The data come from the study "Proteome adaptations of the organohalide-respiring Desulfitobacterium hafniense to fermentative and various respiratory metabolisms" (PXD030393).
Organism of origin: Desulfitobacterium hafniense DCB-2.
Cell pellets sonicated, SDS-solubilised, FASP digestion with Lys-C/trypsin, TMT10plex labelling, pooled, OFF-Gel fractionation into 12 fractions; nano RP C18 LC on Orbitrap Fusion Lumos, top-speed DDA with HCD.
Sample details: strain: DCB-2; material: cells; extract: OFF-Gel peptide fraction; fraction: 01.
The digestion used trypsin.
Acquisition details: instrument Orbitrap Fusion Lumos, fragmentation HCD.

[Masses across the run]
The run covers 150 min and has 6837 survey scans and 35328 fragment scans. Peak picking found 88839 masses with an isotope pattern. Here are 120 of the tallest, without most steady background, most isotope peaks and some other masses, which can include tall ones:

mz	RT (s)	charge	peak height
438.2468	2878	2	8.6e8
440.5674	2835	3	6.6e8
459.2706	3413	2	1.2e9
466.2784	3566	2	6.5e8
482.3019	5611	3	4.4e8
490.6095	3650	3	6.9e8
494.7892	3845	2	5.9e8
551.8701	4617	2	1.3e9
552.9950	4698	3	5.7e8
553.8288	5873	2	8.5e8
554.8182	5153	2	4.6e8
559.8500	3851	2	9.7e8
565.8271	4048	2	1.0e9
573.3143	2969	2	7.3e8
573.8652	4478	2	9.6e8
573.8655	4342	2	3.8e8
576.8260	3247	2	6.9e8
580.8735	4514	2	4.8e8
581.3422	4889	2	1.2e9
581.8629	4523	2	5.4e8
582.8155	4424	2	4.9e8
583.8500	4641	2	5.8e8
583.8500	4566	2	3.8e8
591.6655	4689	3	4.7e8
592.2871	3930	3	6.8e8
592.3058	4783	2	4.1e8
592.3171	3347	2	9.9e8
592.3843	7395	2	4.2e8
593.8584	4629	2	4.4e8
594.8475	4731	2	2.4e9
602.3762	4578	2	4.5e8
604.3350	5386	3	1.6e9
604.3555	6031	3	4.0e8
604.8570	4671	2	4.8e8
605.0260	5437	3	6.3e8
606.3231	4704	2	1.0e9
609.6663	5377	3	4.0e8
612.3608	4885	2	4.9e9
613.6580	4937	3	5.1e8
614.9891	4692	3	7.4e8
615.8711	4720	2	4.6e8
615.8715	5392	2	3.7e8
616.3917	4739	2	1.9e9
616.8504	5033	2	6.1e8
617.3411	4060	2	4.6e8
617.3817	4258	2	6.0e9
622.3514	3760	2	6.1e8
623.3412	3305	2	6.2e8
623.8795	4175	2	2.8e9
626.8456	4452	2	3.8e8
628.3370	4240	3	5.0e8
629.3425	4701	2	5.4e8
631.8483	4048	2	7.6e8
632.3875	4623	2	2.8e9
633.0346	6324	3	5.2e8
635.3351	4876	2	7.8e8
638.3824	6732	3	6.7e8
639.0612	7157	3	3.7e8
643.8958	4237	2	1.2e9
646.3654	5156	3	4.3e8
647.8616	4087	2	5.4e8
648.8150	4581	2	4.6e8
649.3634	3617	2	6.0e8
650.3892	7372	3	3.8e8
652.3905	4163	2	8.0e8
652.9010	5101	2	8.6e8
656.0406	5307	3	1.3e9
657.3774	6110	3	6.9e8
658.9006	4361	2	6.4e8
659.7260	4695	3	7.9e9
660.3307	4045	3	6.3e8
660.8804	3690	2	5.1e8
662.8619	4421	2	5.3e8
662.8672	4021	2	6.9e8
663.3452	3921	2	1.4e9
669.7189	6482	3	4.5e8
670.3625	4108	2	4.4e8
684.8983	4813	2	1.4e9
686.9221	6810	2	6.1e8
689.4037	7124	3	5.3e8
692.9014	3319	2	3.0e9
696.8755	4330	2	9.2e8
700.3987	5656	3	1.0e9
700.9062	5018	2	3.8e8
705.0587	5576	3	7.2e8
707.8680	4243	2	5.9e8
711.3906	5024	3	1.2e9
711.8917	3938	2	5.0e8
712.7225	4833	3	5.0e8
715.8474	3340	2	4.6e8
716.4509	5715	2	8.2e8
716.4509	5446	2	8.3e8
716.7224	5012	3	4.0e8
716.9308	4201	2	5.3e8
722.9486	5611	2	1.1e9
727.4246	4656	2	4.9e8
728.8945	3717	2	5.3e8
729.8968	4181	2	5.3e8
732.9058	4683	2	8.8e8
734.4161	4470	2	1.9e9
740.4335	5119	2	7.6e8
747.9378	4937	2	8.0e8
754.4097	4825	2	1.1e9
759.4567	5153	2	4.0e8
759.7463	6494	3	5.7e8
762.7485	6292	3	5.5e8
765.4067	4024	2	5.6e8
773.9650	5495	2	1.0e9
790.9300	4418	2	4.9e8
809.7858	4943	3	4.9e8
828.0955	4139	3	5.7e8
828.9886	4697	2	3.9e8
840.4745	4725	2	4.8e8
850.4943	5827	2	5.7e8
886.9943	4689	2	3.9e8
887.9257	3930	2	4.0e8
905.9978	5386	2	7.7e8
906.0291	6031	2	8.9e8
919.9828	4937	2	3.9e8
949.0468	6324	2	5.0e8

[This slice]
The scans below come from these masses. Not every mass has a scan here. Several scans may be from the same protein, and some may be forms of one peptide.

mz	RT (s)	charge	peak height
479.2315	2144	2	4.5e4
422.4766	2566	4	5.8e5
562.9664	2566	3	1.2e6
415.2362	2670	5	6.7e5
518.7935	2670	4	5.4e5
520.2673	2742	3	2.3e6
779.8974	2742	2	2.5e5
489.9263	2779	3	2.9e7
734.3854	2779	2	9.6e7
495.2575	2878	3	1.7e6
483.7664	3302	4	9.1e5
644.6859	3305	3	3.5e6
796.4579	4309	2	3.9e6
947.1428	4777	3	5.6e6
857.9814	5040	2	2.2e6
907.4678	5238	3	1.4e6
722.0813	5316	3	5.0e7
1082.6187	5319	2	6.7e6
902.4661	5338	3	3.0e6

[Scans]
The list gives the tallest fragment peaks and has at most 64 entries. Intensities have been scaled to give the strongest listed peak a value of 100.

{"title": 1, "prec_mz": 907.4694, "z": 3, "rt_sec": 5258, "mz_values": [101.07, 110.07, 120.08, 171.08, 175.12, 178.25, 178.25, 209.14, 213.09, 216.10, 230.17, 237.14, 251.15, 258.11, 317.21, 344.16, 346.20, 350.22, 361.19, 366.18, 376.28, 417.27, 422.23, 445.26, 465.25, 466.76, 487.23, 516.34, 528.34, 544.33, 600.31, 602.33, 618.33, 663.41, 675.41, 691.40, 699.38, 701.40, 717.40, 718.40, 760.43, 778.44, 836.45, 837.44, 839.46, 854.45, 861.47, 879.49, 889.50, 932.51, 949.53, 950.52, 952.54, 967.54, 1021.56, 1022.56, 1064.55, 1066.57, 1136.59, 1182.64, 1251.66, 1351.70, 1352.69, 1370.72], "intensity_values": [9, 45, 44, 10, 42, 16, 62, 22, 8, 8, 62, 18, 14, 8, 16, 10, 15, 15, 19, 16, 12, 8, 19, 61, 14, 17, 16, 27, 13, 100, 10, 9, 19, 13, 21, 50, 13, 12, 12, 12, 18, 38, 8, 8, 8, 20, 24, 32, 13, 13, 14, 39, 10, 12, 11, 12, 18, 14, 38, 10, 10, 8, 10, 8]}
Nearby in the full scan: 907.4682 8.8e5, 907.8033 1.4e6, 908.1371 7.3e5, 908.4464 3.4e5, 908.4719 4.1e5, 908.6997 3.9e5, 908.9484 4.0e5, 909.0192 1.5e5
Assignments: {"101.07": "Q immonium", "110.07": "H immonium", "120.08": "F immonium", "175.12": "y1", "216.10": "internal SQ", "230.17": "tag ion", "258.11": "internal AAD", "317.21": "b1", "344.16": "y3-NH3", "361.19": "y3", "417.27": "a2", "445.26": "b2", "516.34": "a3", "544.33": "b3", "602.33": "y5", "663.41": "a4", "691.40": "b4", "701.40": "y6", "760.43": "b5-H2O", "778.44": "b5", "836.45": "y7-H2O", "854.45": "y7", "861.47": "b6-H2O", "879.49": "b6", "932.51": "b7-H2O", "949.53": "y8-H2O", "950.52": "b7", "967.54": "y8", "1021.56": "b8", "1022.56": "b8 iso1", "1064.55": "y9-H2O", "1136.59": "b9", "1351.70": "y12-H2O", "1352.69": "y12-NH3"}
First choice: [TMT6plex]-SQVFSTAADSQTSVDIH[Oxidation]VLQGER - 55%; else other - 45%

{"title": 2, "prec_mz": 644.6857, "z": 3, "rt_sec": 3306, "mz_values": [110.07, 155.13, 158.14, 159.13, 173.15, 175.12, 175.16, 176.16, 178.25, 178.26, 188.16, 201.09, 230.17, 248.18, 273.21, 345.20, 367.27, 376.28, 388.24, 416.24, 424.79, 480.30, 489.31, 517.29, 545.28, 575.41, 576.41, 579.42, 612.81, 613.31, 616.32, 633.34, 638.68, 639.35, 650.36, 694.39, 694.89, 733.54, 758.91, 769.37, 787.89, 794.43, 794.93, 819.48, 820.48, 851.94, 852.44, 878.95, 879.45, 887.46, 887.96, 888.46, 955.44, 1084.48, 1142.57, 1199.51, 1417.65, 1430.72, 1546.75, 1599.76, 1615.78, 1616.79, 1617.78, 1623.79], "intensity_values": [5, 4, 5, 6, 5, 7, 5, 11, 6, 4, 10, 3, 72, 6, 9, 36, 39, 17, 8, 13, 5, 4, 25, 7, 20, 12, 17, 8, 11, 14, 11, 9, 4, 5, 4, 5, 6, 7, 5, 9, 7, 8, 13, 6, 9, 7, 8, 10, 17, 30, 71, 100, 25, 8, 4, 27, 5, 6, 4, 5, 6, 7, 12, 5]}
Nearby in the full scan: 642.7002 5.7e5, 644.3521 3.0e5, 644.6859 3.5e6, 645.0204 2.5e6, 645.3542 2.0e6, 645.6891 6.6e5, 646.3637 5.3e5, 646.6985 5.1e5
Assignments: {"110.07": "H immonium", "230.17": "tag ion", "345.20": "b1", "367.27": "y2++", "376.28": "y1", "388.24": "a2", "416.24": "b2", "424.79": "y3++", "480.30": "y4-H2O++", "489.31": "y4++", "517.29": "a3", "545.28": "b3", "616.32": "b4", "638.68": "parent-H2O+++", "650.36": "y7-NH3++", "694.39": "y8++", "694.89": "y8++ iso1", "733.54": "y2", "758.91": "y9++", "769.37": "b5", "794.43": "y10++", "794.93": "y10++ iso1", "955.44": "b7", "1084.48": "b8", "1199.51": "b9"}
First choice: [TMT6plex]-DAEAH[Oxidation]ADEDK[TMT6plex]K[TMT6plex] - 90%

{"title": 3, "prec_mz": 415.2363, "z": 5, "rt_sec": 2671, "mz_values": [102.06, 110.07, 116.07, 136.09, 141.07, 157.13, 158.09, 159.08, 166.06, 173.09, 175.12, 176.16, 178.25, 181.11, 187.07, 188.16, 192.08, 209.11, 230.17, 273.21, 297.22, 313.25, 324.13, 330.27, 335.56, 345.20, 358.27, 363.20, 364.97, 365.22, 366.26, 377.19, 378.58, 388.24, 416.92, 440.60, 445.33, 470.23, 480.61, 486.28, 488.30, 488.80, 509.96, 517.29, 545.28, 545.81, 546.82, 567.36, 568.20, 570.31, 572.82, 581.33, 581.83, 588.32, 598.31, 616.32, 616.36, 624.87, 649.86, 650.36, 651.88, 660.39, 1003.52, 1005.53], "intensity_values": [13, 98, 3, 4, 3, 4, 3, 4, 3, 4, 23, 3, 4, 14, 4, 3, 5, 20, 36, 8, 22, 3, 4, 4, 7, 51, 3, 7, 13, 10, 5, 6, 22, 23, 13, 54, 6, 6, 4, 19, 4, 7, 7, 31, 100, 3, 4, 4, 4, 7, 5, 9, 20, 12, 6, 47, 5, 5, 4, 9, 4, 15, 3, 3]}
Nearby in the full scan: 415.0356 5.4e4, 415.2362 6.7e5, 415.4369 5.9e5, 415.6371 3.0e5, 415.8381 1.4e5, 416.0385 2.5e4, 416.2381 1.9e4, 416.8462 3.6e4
Relative to scan 2, the neutral mass is about 140.11 Da heavier. Shared peaks include that scan's b1, b3 and b4.
Assignments: {"102.06": "E immonium", "110.07": "H immonium", "158.09": "y1-NH3", "159.08": "internal AD-CO", "175.12": "y1", "181.11": "internal AH-CO", "187.07": "internal AD", "209.11": "internal AH", "230.17": "tag ion", "297.22": "y3+++", "324.13": "internal HAD", "335.56": "y4+++", "345.20": "b1", "377.19": "b5++", "378.58": "y5+++", "388.24": "a2", "416.92": "y6+++", "440.60": "y7+++", "445.33": "y3++", "470.23": "b7++", "486.28": "y8+++", "509.96": "y9+++", "517.29": "a3", "545.28": "b3", "567.36": "y5++", "588.32": "a4", "598.31": "b4-H2O", "616.32": "b4", "616.36": "y6-NH3++", "624.87": "y6++", "651.88": "y7-NH3++", "660.39": "y7++"}
First choice: [TMT6plex]-DAEAHADEDK[TMT6plex]K[TMT6plex]R - 99%

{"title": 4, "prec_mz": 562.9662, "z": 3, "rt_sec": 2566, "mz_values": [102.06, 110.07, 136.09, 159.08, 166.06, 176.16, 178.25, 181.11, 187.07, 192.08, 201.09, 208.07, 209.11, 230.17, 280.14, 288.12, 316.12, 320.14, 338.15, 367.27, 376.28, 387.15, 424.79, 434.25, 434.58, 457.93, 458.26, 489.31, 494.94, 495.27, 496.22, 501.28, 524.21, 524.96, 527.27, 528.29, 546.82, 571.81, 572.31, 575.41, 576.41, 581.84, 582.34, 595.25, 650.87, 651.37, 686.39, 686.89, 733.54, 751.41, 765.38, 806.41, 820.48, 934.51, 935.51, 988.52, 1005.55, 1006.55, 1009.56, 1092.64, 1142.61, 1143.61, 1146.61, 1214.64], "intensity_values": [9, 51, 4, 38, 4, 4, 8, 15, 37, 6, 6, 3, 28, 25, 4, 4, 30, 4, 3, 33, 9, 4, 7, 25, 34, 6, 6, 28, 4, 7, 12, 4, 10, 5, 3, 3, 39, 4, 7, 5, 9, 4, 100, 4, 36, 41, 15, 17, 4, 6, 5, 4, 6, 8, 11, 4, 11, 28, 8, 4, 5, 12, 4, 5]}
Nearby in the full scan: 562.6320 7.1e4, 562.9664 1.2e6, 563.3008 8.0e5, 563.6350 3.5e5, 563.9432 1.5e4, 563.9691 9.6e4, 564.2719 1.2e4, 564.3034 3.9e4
Relative to scan 2, this peptide measures about 245.16 Da lighter. Shared peaks include that scan's y1, y2, y2++, y3++ and y4++. Moved by the same mass: that scan's b5 to 524.21.
Assignments: {"102.06": "E immonium", "110.07": "H immonium", "159.08": "a2", "181.11": "internal AH-CO", "187.07": "b2", "201.09": "internal AE", "209.11": "internal AH", "230.17": "tag ion", "280.14": "internal AHA", "288.12": "a3", "316.12": "b3", "320.14": "internal EAH-H2O", "338.15": "internal EAH", "367.27": "y2++", "376.28": "y1", "387.15": "b4", "424.79": "y3++", "457.93": "y8+++", "458.26": "y8+++ iso1", "489.31": "y4++", "496.22": "a5", "524.21": "b5", "546.82": "y5++", "582.34": "y6++", "595.25": "b6", "650.87": "y7++", "651.37": "y7++ iso1", "686.39": "y8++", "686.89": "y8++ iso1", "733.54": "y2", "1092.64": "y5"}
First choice: DAEAHADEDK[TMT6plex]K[TMT6plex] - 99%

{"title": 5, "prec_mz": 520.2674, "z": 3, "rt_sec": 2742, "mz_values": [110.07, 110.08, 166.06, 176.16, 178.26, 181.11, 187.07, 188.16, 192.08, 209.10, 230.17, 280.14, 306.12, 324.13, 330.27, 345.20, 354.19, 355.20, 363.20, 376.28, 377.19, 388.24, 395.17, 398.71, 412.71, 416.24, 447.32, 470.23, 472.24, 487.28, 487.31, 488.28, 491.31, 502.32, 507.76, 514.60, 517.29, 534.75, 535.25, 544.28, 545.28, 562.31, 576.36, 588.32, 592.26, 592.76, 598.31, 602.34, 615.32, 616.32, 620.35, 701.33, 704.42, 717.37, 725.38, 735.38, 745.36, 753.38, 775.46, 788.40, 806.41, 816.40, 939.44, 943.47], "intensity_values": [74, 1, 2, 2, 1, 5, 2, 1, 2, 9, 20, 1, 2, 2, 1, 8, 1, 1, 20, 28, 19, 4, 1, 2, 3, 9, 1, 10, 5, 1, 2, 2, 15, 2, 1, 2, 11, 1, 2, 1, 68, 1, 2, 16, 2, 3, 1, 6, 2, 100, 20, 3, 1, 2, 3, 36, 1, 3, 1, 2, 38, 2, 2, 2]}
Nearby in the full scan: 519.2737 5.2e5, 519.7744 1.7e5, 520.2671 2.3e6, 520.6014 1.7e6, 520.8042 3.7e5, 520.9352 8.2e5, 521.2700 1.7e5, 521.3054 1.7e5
Compared with scan 3, this peptide measures about 513.36 Da lighter. The peaks in common include scan 3's b1, b3, b4, b5++ and b7++.
Assignments: {"110.07": "H immonium", "181.11": "internal AH-CO", "187.07": "internal AD", "209.10": "internal AH", "230.17": "tag ion", "280.14": "internal AHA", "324.13": "internal HAD", "345.20": "b1", "376.28": "y1", "377.19": "b5++", "388.24": "a2", "395.17": "internal AHAD", "412.71": "b6++", "416.24": "b2", "470.23": "b7++", "472.24": "y6++", "491.31": "y2", "507.76": "y7++", "517.29": "a3", "534.75": "b8++", "535.25": "b8++ iso1", "545.28": "b3", "588.32": "a4", "592.26": "b9++", "592.76": "b9++ iso1", "598.31": "b4-H2O", "602.34": "y3-H2O", "616.32": "b4", "620.35": "y3", "717.37": "y4-H2O", "725.38": "a5", "735.38": "y4", "753.38": "b5", "788.40": "y5-H2O", "806.41": "y5", "939.44": "b7", "943.47": "y6"}
First choice: [TMT6plex]-DAEAHADEDK[TMT6plex] - 99%

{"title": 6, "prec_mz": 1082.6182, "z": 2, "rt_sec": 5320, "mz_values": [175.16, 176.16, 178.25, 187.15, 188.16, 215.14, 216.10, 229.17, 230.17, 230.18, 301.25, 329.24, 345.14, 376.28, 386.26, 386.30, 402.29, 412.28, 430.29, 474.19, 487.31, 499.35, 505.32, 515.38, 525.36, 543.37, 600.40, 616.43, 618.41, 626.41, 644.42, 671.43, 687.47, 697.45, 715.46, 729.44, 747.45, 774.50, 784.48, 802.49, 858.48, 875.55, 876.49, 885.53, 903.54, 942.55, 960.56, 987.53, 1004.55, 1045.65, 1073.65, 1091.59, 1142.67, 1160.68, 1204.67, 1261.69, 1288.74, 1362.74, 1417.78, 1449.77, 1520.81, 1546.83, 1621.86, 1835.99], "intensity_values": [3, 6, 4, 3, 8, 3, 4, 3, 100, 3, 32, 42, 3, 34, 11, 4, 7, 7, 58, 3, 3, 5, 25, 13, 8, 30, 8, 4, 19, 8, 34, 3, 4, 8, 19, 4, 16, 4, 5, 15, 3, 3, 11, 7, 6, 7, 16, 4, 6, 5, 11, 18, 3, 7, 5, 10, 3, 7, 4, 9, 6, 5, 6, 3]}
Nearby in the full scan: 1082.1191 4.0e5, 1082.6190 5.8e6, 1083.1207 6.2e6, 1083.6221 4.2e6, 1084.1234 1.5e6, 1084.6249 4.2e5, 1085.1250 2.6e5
Assignments: {"187.15": "internal TI-CO", "215.14": "internal TI", "216.10": "internal SQ", "230.17": "tag ion", "301.25": "a1", "329.24": "b1", "345.14": "internal SQE", "376.28": "y1", "402.29": "a2", "412.28": "b2-H2O", "430.29": "b2", "474.19": "internal SQEE", "487.31": "y2-H2O", "505.32": "y2", "515.38": "a3", "525.36": "b3-H2O", "543.37": "b3", "600.40": "y3-H2O", "616.43": "a4", "618.41": "y3", "626.41": "b4-H2O", "644.42": "b4", "687.47": "a5", "697.45": "b5-H2O", "715.46": "b5", "729.44": "y4-H2O", "747.45": "y4", "774.50": "a6", "784.48": "b6-H2O", "802.49": "b6", "858.48": "y5-H2O", "875.55": "a7", "876.49": "y5", "885.53": "b7-H2O", "903.54": "b7", "942.55": "b8-H2O", "960.56": "b8", "987.53": "y6-NH3", "1004.55": "y6", "1045.65": "a9", "1073.65": "b9", "1091.59": "y7", "1142.67": "b10-H2O", "1160.68": "b10", "1204.67": "y8", "1261.69": "y9", "1288.74": "b11", "1362.74": "y10", "1417.78": "b12", "1449.77": "y11", "1520.81": "y12", "1546.83": "b13", "1621.86": "y13", "1835.99": "y15"}
First choice: [TMT6plex]-VTITASTGLSQEEIEK[TMT6plex] - 99%

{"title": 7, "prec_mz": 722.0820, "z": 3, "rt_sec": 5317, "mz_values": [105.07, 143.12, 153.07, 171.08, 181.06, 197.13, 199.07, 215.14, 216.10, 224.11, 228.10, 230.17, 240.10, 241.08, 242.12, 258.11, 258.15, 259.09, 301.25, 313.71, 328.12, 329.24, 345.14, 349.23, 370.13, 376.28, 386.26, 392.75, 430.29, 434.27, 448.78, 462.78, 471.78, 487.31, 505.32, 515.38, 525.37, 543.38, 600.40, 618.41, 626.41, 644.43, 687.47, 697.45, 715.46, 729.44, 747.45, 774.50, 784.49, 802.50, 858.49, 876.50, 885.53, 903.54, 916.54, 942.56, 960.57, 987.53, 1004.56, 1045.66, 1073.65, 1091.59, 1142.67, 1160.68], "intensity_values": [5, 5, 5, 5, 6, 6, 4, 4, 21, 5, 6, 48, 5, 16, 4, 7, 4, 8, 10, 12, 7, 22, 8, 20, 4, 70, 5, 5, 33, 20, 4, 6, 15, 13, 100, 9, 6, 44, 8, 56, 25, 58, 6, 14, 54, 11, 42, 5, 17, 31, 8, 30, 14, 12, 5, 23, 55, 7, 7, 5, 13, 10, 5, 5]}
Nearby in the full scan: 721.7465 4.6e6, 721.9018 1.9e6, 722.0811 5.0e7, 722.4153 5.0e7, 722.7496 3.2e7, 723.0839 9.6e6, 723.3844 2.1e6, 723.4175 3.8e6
The same neutral mass as scan 6, at another charge and at about the same time. Shared peaks include scan 6's b10, y1, y2, y3, y4, y5, y6 and y7.
Assignments: {"197.13": "internal TI-H2O", "215.14": "internal TI", "216.10": "internal SQ", "230.17": "tag ion", "240.10": "internal QE-H2O", "241.08": "internal EE-H2O", "258.11": "internal QE", "258.15": "internal GLS", "259.09": "internal EE", "301.25": "a1", "329.24": "b1", "345.14": "internal SQE", "376.28": "y1", "430.29": "b2", "487.31": "y2-H2O", "505.32": "y2", "515.38": "a3", "525.37": "b3-H2O", "543.38": "b3", "600.40": "y3-H2O", "618.41": "y3", "626.41": "b4-H2O", "644.43": "b4", "687.47": "a5", "697.45": "b5-H2O", "715.46": "b5", "729.44": "y4-H2O", "747.45": "y4", "774.50": "a6", "784.49": "b6-H2O", "802.50": "b6", "858.49": "y5-H2O", "876.50": "y5", "885.53": "b7-H2O", "903.54": "b7", "942.56": "b8-H2O", "960.57": "b8", "987.53": "y6-NH3", "1004.56": "y6", "1045.66": "a9", "1073.65": "b9", "1091.59": "y7", "1142.67": "b10-H2O", "1160.68": "b10"}
First choice: [TMT6plex]-VTITASTGLSQEEIEK[TMT6plex] - 99%

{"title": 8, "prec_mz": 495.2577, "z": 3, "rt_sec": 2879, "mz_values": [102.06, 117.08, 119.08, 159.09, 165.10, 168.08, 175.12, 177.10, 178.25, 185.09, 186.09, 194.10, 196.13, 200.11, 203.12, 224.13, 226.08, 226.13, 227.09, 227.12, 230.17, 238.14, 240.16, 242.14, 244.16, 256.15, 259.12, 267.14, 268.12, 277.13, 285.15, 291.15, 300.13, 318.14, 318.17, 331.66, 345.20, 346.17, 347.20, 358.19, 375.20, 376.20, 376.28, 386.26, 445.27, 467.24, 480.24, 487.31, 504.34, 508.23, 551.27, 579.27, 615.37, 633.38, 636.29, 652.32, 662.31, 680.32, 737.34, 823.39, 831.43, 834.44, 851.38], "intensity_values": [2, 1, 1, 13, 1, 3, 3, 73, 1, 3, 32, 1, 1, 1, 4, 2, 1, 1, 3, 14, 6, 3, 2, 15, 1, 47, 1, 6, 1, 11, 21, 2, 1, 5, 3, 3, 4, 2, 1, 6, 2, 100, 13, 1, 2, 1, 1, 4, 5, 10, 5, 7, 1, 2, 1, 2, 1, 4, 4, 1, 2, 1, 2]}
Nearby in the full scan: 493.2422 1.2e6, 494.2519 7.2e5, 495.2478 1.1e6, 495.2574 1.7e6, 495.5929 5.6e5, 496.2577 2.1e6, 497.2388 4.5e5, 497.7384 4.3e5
Assignments: {"102.06": "E immonium", "230.17": "tag ion", "244.16": "y2-NH3++", "345.20": "b1", "376.28": "y1", "480.24": "a2", "487.31": "y2-NH3", "504.34": "y2", "508.23": "b2", "551.27": "a3", "579.27": "b3", "615.37": "y3-H2O", "633.38": "y3", "652.32": "a4", "662.31": "b4-H2O", "680.32": "b4", "737.34": "b5", "823.39": "a6", "851.38": "b6"}
First choice: [TMT6plex]-DM[Dioxidation]ATGNEQK[TMT6plex] - 40%; else other - 60%

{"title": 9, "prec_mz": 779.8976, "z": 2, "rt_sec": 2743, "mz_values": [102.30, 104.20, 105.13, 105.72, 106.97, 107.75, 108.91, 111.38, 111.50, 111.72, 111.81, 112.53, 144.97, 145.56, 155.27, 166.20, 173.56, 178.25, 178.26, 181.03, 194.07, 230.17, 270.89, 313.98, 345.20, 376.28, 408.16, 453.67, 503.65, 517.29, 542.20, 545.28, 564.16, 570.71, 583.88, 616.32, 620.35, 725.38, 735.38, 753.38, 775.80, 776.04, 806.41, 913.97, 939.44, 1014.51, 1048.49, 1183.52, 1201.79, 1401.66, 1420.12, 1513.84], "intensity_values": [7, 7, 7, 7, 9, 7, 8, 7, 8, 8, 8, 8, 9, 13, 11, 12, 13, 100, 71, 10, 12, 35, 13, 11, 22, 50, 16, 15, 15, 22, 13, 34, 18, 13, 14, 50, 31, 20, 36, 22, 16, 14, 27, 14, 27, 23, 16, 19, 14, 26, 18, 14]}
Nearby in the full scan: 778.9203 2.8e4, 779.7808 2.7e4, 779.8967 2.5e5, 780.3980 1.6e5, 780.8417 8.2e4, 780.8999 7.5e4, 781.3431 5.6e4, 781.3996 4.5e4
The same neutral mass as scan 5, at another charge and at about the same time. Recurring here: that scan's b3, b4, b5, b7, y1, y3, y4 and y5.
Assignments: {"230.17": "tag ion", "345.20": "b1", "376.28": "y1", "517.29": "a3", "545.28": "b3", "616.32": "b4", "620.35": "y3", "725.38": "a5", "735.38": "y4", "753.38": "b5", "806.41": "y5", "939.44": "b7", "1014.51": "y7", "1183.52": "b9"}
First choice: [TMT6plex]-DAEAHADEDK[TMT6plex] - 99%

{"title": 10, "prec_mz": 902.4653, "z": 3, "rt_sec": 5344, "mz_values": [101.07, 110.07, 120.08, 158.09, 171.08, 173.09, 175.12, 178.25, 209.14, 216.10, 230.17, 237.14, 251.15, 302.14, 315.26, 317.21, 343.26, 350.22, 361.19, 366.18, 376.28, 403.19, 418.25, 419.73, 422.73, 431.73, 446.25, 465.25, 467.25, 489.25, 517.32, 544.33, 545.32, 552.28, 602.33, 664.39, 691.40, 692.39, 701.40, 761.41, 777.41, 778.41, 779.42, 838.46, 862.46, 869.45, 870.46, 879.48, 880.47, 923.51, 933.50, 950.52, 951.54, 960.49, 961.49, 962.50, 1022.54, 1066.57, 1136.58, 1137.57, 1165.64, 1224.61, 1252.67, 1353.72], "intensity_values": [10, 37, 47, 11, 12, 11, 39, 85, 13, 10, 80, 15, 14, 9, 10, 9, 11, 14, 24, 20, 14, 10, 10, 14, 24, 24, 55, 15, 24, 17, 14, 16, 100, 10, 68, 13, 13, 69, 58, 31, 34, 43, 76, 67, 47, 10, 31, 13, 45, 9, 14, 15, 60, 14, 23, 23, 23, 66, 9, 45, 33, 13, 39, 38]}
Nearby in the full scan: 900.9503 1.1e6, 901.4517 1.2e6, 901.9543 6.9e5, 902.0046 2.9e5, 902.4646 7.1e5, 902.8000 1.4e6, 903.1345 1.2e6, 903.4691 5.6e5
Assignments: {"101.07": "Q immonium", "110.07": "H immonium", "120.08": "F immonium", "158.09": "y1-NH3", "173.09": "internal TA", "175.12": "y1", "209.14": "internal HV-CO", "216.10": "internal SQ", "230.17": "tag ion", "237.14": "internal HV", "251.15": "internal IH", "302.14": "internal SVD", "317.21": "b1", "350.22": "internal IHV", "361.19": "y3", "366.18": "internal DIH", "403.19": "internal TSVD", "418.25": "a2", "419.73": "y7++", "446.25": "b2", "465.25": "internal VDIH", "489.25": "y4", "517.32": "a3", "545.32": "b3", "602.33": "y5", "664.39": "a4", "692.39": "b4", "701.40": "y6", "761.41": "b5-H2O", "779.42": "b5", "838.46": "y7", "862.46": "b6-H2O", "880.47": "b6", "933.50": "b7-H2O", "951.54": "y8", "1022.54": "b8", "1066.57": "y9", "1137.57": "b9", "1165.64": "y10", "1224.61": "b10", "1252.67": "y11", "1353.72": "y12"}
First choice: [TMT6plex]-SQ[Deamidated]VFSTAADSQTSVDIHVLQGER - 99%

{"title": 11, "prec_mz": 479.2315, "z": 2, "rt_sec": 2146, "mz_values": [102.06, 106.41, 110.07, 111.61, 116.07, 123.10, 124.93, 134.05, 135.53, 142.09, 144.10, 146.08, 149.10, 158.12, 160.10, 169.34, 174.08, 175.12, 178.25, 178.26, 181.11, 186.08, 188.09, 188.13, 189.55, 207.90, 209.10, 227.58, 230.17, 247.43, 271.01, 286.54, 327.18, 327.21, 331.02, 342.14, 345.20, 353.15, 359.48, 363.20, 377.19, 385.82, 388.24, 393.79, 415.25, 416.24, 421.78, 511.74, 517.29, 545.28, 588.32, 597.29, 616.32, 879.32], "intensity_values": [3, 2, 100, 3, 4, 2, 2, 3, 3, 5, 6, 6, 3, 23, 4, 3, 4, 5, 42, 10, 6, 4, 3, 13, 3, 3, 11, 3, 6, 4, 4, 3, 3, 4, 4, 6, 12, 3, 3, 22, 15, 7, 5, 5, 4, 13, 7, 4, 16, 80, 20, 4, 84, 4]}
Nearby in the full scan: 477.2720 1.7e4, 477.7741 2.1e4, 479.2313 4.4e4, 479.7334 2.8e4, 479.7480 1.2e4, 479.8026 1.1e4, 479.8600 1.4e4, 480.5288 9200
Against scan 5, this peptide measures about 601.33 Da lighter. Shared peaks include that scan's b1, b2, b3, b4 and b5++. Moved by the same mass: that scan's y4 to 134.05 (y1 here), y6 to 342.14 (y3 here).
Assignments: {"102.06": "E immonium", "110.07": "H immonium", "134.05": "y1", "181.11": "internal AH-CO", "209.10": "internal AH", "230.17": "tag ion", "342.14": "y3", "345.20": "b1", "377.19": "b5++", "388.24": "a2", "416.24": "b2", "517.29": "a3", "545.28": "b3", "588.32": "a4", "616.32": "b4"}
First choice: [TMT6plex]-DAEAHAD - 90%

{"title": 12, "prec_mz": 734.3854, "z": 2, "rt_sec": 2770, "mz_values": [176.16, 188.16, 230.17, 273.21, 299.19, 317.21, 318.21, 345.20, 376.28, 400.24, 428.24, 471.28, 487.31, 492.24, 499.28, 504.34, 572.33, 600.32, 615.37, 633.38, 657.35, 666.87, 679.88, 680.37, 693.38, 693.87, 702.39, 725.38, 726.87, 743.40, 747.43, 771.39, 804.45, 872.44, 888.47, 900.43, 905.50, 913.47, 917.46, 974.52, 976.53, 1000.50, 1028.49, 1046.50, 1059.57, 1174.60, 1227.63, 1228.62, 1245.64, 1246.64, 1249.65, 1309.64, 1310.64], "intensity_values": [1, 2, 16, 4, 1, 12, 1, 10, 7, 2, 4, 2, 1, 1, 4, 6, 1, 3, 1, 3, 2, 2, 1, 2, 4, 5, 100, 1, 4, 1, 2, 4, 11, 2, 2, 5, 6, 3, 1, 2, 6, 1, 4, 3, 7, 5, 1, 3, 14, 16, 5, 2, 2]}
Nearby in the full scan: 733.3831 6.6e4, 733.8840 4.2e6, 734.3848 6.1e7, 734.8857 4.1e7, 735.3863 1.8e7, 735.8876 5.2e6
Assignments: {"230.17": "tag ion", "317.21": "a1", "345.20": "b1", "376.28": "y1", "428.24": "b2-CH4SO", "487.31": "y2-NH3", "492.24": "b2", "499.28": "b3-CH4SO", "504.34": "y2", "600.32": "b4-CH4SO", "615.37": "y3-H2O", "633.38": "y3", "657.35": "b5-CH4SO", "702.39": "parent-CH4SO++", "725.38": "parent-H2O++", "747.43": "y4", "771.39": "b6-CH4SO", "804.45": "y5", "888.47": "y6-NH3", "900.43": "b7-CH4SO", "905.50": "y6", "976.53": "y7", "1028.49": "b8-CH4SO", "1059.57": "y8-CH4SO"}
First choice: [TMT6plex]-DM[Oxidation]ATGNEQK[TMT6plex] - 99%

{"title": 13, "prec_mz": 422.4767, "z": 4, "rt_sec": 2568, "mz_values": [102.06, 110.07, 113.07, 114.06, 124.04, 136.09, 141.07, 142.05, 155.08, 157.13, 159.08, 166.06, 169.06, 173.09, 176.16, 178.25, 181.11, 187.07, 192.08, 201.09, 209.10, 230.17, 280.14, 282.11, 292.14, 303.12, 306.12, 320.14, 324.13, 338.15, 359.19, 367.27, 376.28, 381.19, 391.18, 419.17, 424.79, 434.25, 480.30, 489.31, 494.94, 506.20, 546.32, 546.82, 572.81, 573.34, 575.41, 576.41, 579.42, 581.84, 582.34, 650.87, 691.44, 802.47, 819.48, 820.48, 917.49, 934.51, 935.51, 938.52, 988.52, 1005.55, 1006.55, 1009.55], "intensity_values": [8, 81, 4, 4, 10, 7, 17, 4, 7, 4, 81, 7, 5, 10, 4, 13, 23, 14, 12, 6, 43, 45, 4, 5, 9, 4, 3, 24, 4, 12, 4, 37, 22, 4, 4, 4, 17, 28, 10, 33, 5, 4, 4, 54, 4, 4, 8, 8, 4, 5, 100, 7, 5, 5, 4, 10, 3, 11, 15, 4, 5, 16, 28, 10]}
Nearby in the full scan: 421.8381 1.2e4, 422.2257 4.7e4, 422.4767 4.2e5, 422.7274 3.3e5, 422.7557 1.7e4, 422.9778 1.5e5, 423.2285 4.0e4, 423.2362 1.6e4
Same neutral mass as scan 4, in a different charge state and at about the same time. Recurring here: scan 4's b2, y1, y2++, y3++, y4++, y5++, y6++ and y7++.
Assignments: {"102.06": "E immonium", "110.07": "H immonium", "159.08": "a2", "169.06": "b2-H2O", "173.09": "internal AE-CO", "181.11": "internal AH-CO", "187.07": "b2", "201.09": "internal AE", "209.10": "internal AH", "230.17": "tag ion", "280.14": "internal AHA", "320.14": "internal EAH-H2O", "324.13": "internal HAD", "338.15": "internal EAH", "367.27": "y2++", "376.28": "y1", "424.79": "y3++", "434.25": "y7+++", "480.30": "y4-H2O++", "489.31": "y4++", "506.20": "b5-H2O", "546.82": "y5++", "573.34": "y6-H2O++", "582.34": "y6++", "650.87": "y7++"}
First choice: DAEAHADEDK[TMT6plex]K[TMT6plex] - 99%

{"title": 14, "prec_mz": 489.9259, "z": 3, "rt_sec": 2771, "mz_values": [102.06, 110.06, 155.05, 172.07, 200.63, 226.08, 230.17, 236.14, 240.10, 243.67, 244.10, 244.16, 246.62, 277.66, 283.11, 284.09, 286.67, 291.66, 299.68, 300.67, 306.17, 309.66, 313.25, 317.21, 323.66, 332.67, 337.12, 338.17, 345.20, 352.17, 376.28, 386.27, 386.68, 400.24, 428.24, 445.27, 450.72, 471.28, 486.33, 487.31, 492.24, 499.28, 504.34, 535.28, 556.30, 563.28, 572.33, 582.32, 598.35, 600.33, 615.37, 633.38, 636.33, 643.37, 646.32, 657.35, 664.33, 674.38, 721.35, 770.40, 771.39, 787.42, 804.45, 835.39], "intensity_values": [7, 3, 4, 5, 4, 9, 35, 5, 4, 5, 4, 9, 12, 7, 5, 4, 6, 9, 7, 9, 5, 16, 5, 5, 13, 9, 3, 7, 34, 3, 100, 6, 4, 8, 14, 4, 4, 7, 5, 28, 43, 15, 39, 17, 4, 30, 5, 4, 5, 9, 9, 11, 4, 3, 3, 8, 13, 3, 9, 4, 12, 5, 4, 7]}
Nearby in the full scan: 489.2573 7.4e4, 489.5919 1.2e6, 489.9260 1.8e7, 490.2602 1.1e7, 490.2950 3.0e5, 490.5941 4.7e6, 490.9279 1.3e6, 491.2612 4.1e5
Same neutral mass as scan 12, in a different charge state and at about the same time. Shared peaks include that scan's b1, b2, y1, y2, y3 and y5.
Assignments: {"102.06": "E immonium", "172.07": "internal GN", "226.08": "internal NE-H2O", "230.17": "tag ion", "244.10": "internal NE", "244.16": "y2-NH3++", "317.21": "a1", "345.20": "b1", "376.28": "y1", "428.24": "b2-CH4SO", "486.33": "y2-H2O", "487.31": "y2-NH3", "492.24": "b2", "499.28": "b3-CH4SO", "504.34": "y2", "535.28": "a3", "563.28": "b3", "600.33": "b4-CH4SO", "615.37": "y3-H2O", "633.38": "y3", "636.33": "a4", "646.32": "b4-H2O", "657.35": "b5-CH4SO", "664.33": "b4", "721.35": "b5", "771.39": "b6-CH4SO", "787.42": "y5-NH3", "804.45": "y5", "835.39": "b6"}
First choice: [TMT6plex]-DM[Oxidation]ATGNEQK[TMT6plex] - 99%

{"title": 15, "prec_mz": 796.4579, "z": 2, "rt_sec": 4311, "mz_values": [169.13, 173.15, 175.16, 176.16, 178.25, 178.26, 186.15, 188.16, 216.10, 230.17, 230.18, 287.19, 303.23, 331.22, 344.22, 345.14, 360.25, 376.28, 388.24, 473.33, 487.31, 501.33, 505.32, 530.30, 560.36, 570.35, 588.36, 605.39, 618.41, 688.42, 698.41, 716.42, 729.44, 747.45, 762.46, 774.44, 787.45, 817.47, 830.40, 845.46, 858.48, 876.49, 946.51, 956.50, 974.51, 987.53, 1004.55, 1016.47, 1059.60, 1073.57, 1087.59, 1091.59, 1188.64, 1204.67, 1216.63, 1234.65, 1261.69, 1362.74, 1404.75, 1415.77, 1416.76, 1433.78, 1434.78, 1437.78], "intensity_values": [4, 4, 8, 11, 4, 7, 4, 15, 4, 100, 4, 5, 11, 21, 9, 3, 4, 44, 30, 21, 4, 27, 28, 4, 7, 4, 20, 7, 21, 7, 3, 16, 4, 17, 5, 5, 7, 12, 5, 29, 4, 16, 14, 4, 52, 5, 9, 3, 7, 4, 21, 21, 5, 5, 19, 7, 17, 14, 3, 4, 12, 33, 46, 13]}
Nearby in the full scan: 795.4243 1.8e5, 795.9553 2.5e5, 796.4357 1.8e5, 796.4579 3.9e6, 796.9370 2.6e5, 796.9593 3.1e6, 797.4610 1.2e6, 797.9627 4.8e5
Against scan 6, the neutral mass is about 572.32 Da lighter. Shared peaks include that scan's y2, y3, y4, y5, y6, y7, y8 and y9. Shifted by that mass: that scan's b7 to 331.22 (b1 here), b8 to 388.24 (b2 here), b9 to 501.33 (b3 here), b10 to 588.36 (b4 here), b11 to 716.42 (b5 here).
Assignments: {"216.10": "internal SQ", "230.17": "tag ion", "303.23": "a1", "331.22": "b1", "345.14": "internal SQE", "360.25": "a2", "376.28": "y1", "388.24": "b2", "473.33": "a3", "487.31": "y2-H2O", "501.33": "b3", "505.32": "y2", "560.36": "a4", "570.35": "b4-H2O", "588.36": "b4", "618.41": "y3", "688.42": "a5", "698.41": "b5-H2O", "716.42": "b5", "729.44": "y4-H2O", "747.45": "y4", "787.45": "parent-H2O++", "817.47": "a6", "845.46": "b6", "858.48": "y5-H2O", "876.49": "y5", "946.51": "a7", "956.50": "b7-H2O", "974.51": "b7", "987.53": "y6-NH3", "1004.55": "y6", "1059.60": "a8", "1073.57": "y7-H2O", "1087.59": "b8", "1091.59": "y7", "1188.64": "a9", "1204.67": "y8", "1216.63": "b9", "1261.69": "y9"}
First choice: [TMT6plex]-TGLSQEEIEK[TMT6plex] - 99%

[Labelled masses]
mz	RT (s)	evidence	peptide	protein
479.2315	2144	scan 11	[TMT6plex]-DAEAHAD	dnaK
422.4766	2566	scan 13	DAEAHADEDK[TMT6plex]K[TMT6plex]	dnaK
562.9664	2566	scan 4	DAEAHADEDK[TMT6plex]K[TMT6plex]	dnaK
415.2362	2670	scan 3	[TMT6plex]-DAEAHADEDK[TMT6plex]K[TMT6plex]R	dnaK
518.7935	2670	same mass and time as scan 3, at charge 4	[TMT6plex]-DAEAHADEDK[TMT6plex]K[TMT6plex]R	dnaK
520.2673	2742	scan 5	[TMT6plex]-DAEAHADEDK[TMT6plex]	dnaK
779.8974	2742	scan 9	[TMT6plex]-DAEAHADEDK[TMT6plex]	dnaK
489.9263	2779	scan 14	[TMT6plex]-DM[Oxidation]ATGNEQK[TMT6plex]	dnaK
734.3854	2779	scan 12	[TMT6plex]-DM[Oxidation]ATGNEQK[TMT6plex]	dnaK
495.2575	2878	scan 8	[TMT6plex]-DM[Dioxidation]ATGNEQK[TMT6plex] (only a guess)	dnaK, if the peptide is right
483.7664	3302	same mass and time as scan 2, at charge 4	[TMT6plex]-DAEAH[Oxidation]ADEDK[TMT6plex]K[TMT6plex]	dnaK
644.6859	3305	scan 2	[TMT6plex]-DAEAH[Oxidation]ADEDK[TMT6plex]K[TMT6plex]	dnaK
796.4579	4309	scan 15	[TMT6plex]-TGLSQEEIEK[TMT6plex]	dnaK
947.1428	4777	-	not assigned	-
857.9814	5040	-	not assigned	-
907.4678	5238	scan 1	[TMT6plex]-SQVFSTAADSQTSVDIH[Oxidation]VLQGER (uncertain)	dnaK, if the peptide is right
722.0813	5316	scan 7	[TMT6plex]-VTITASTGLSQEEIEK[TMT6plex]	dnaK
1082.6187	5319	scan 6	[TMT6plex]-VTITASTGLSQEEIEK[TMT6plex]	dnaK
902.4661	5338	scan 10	[TMT6plex]-SQ[Deamidated]VFSTAADSQTSVDIHVLQGER	dnaK

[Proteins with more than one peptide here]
- Scans 2, 3, 4, 5, 6, 7, 9, 10, 11, 12, 13, 14 and 15: 8 peptides of Chaperone protein DnaK (dnaK, B8FUN4). These scans cover residues 394-416, 461-485 and 489-500 of its 614 residues. Scans 1 and 8 may belong here too.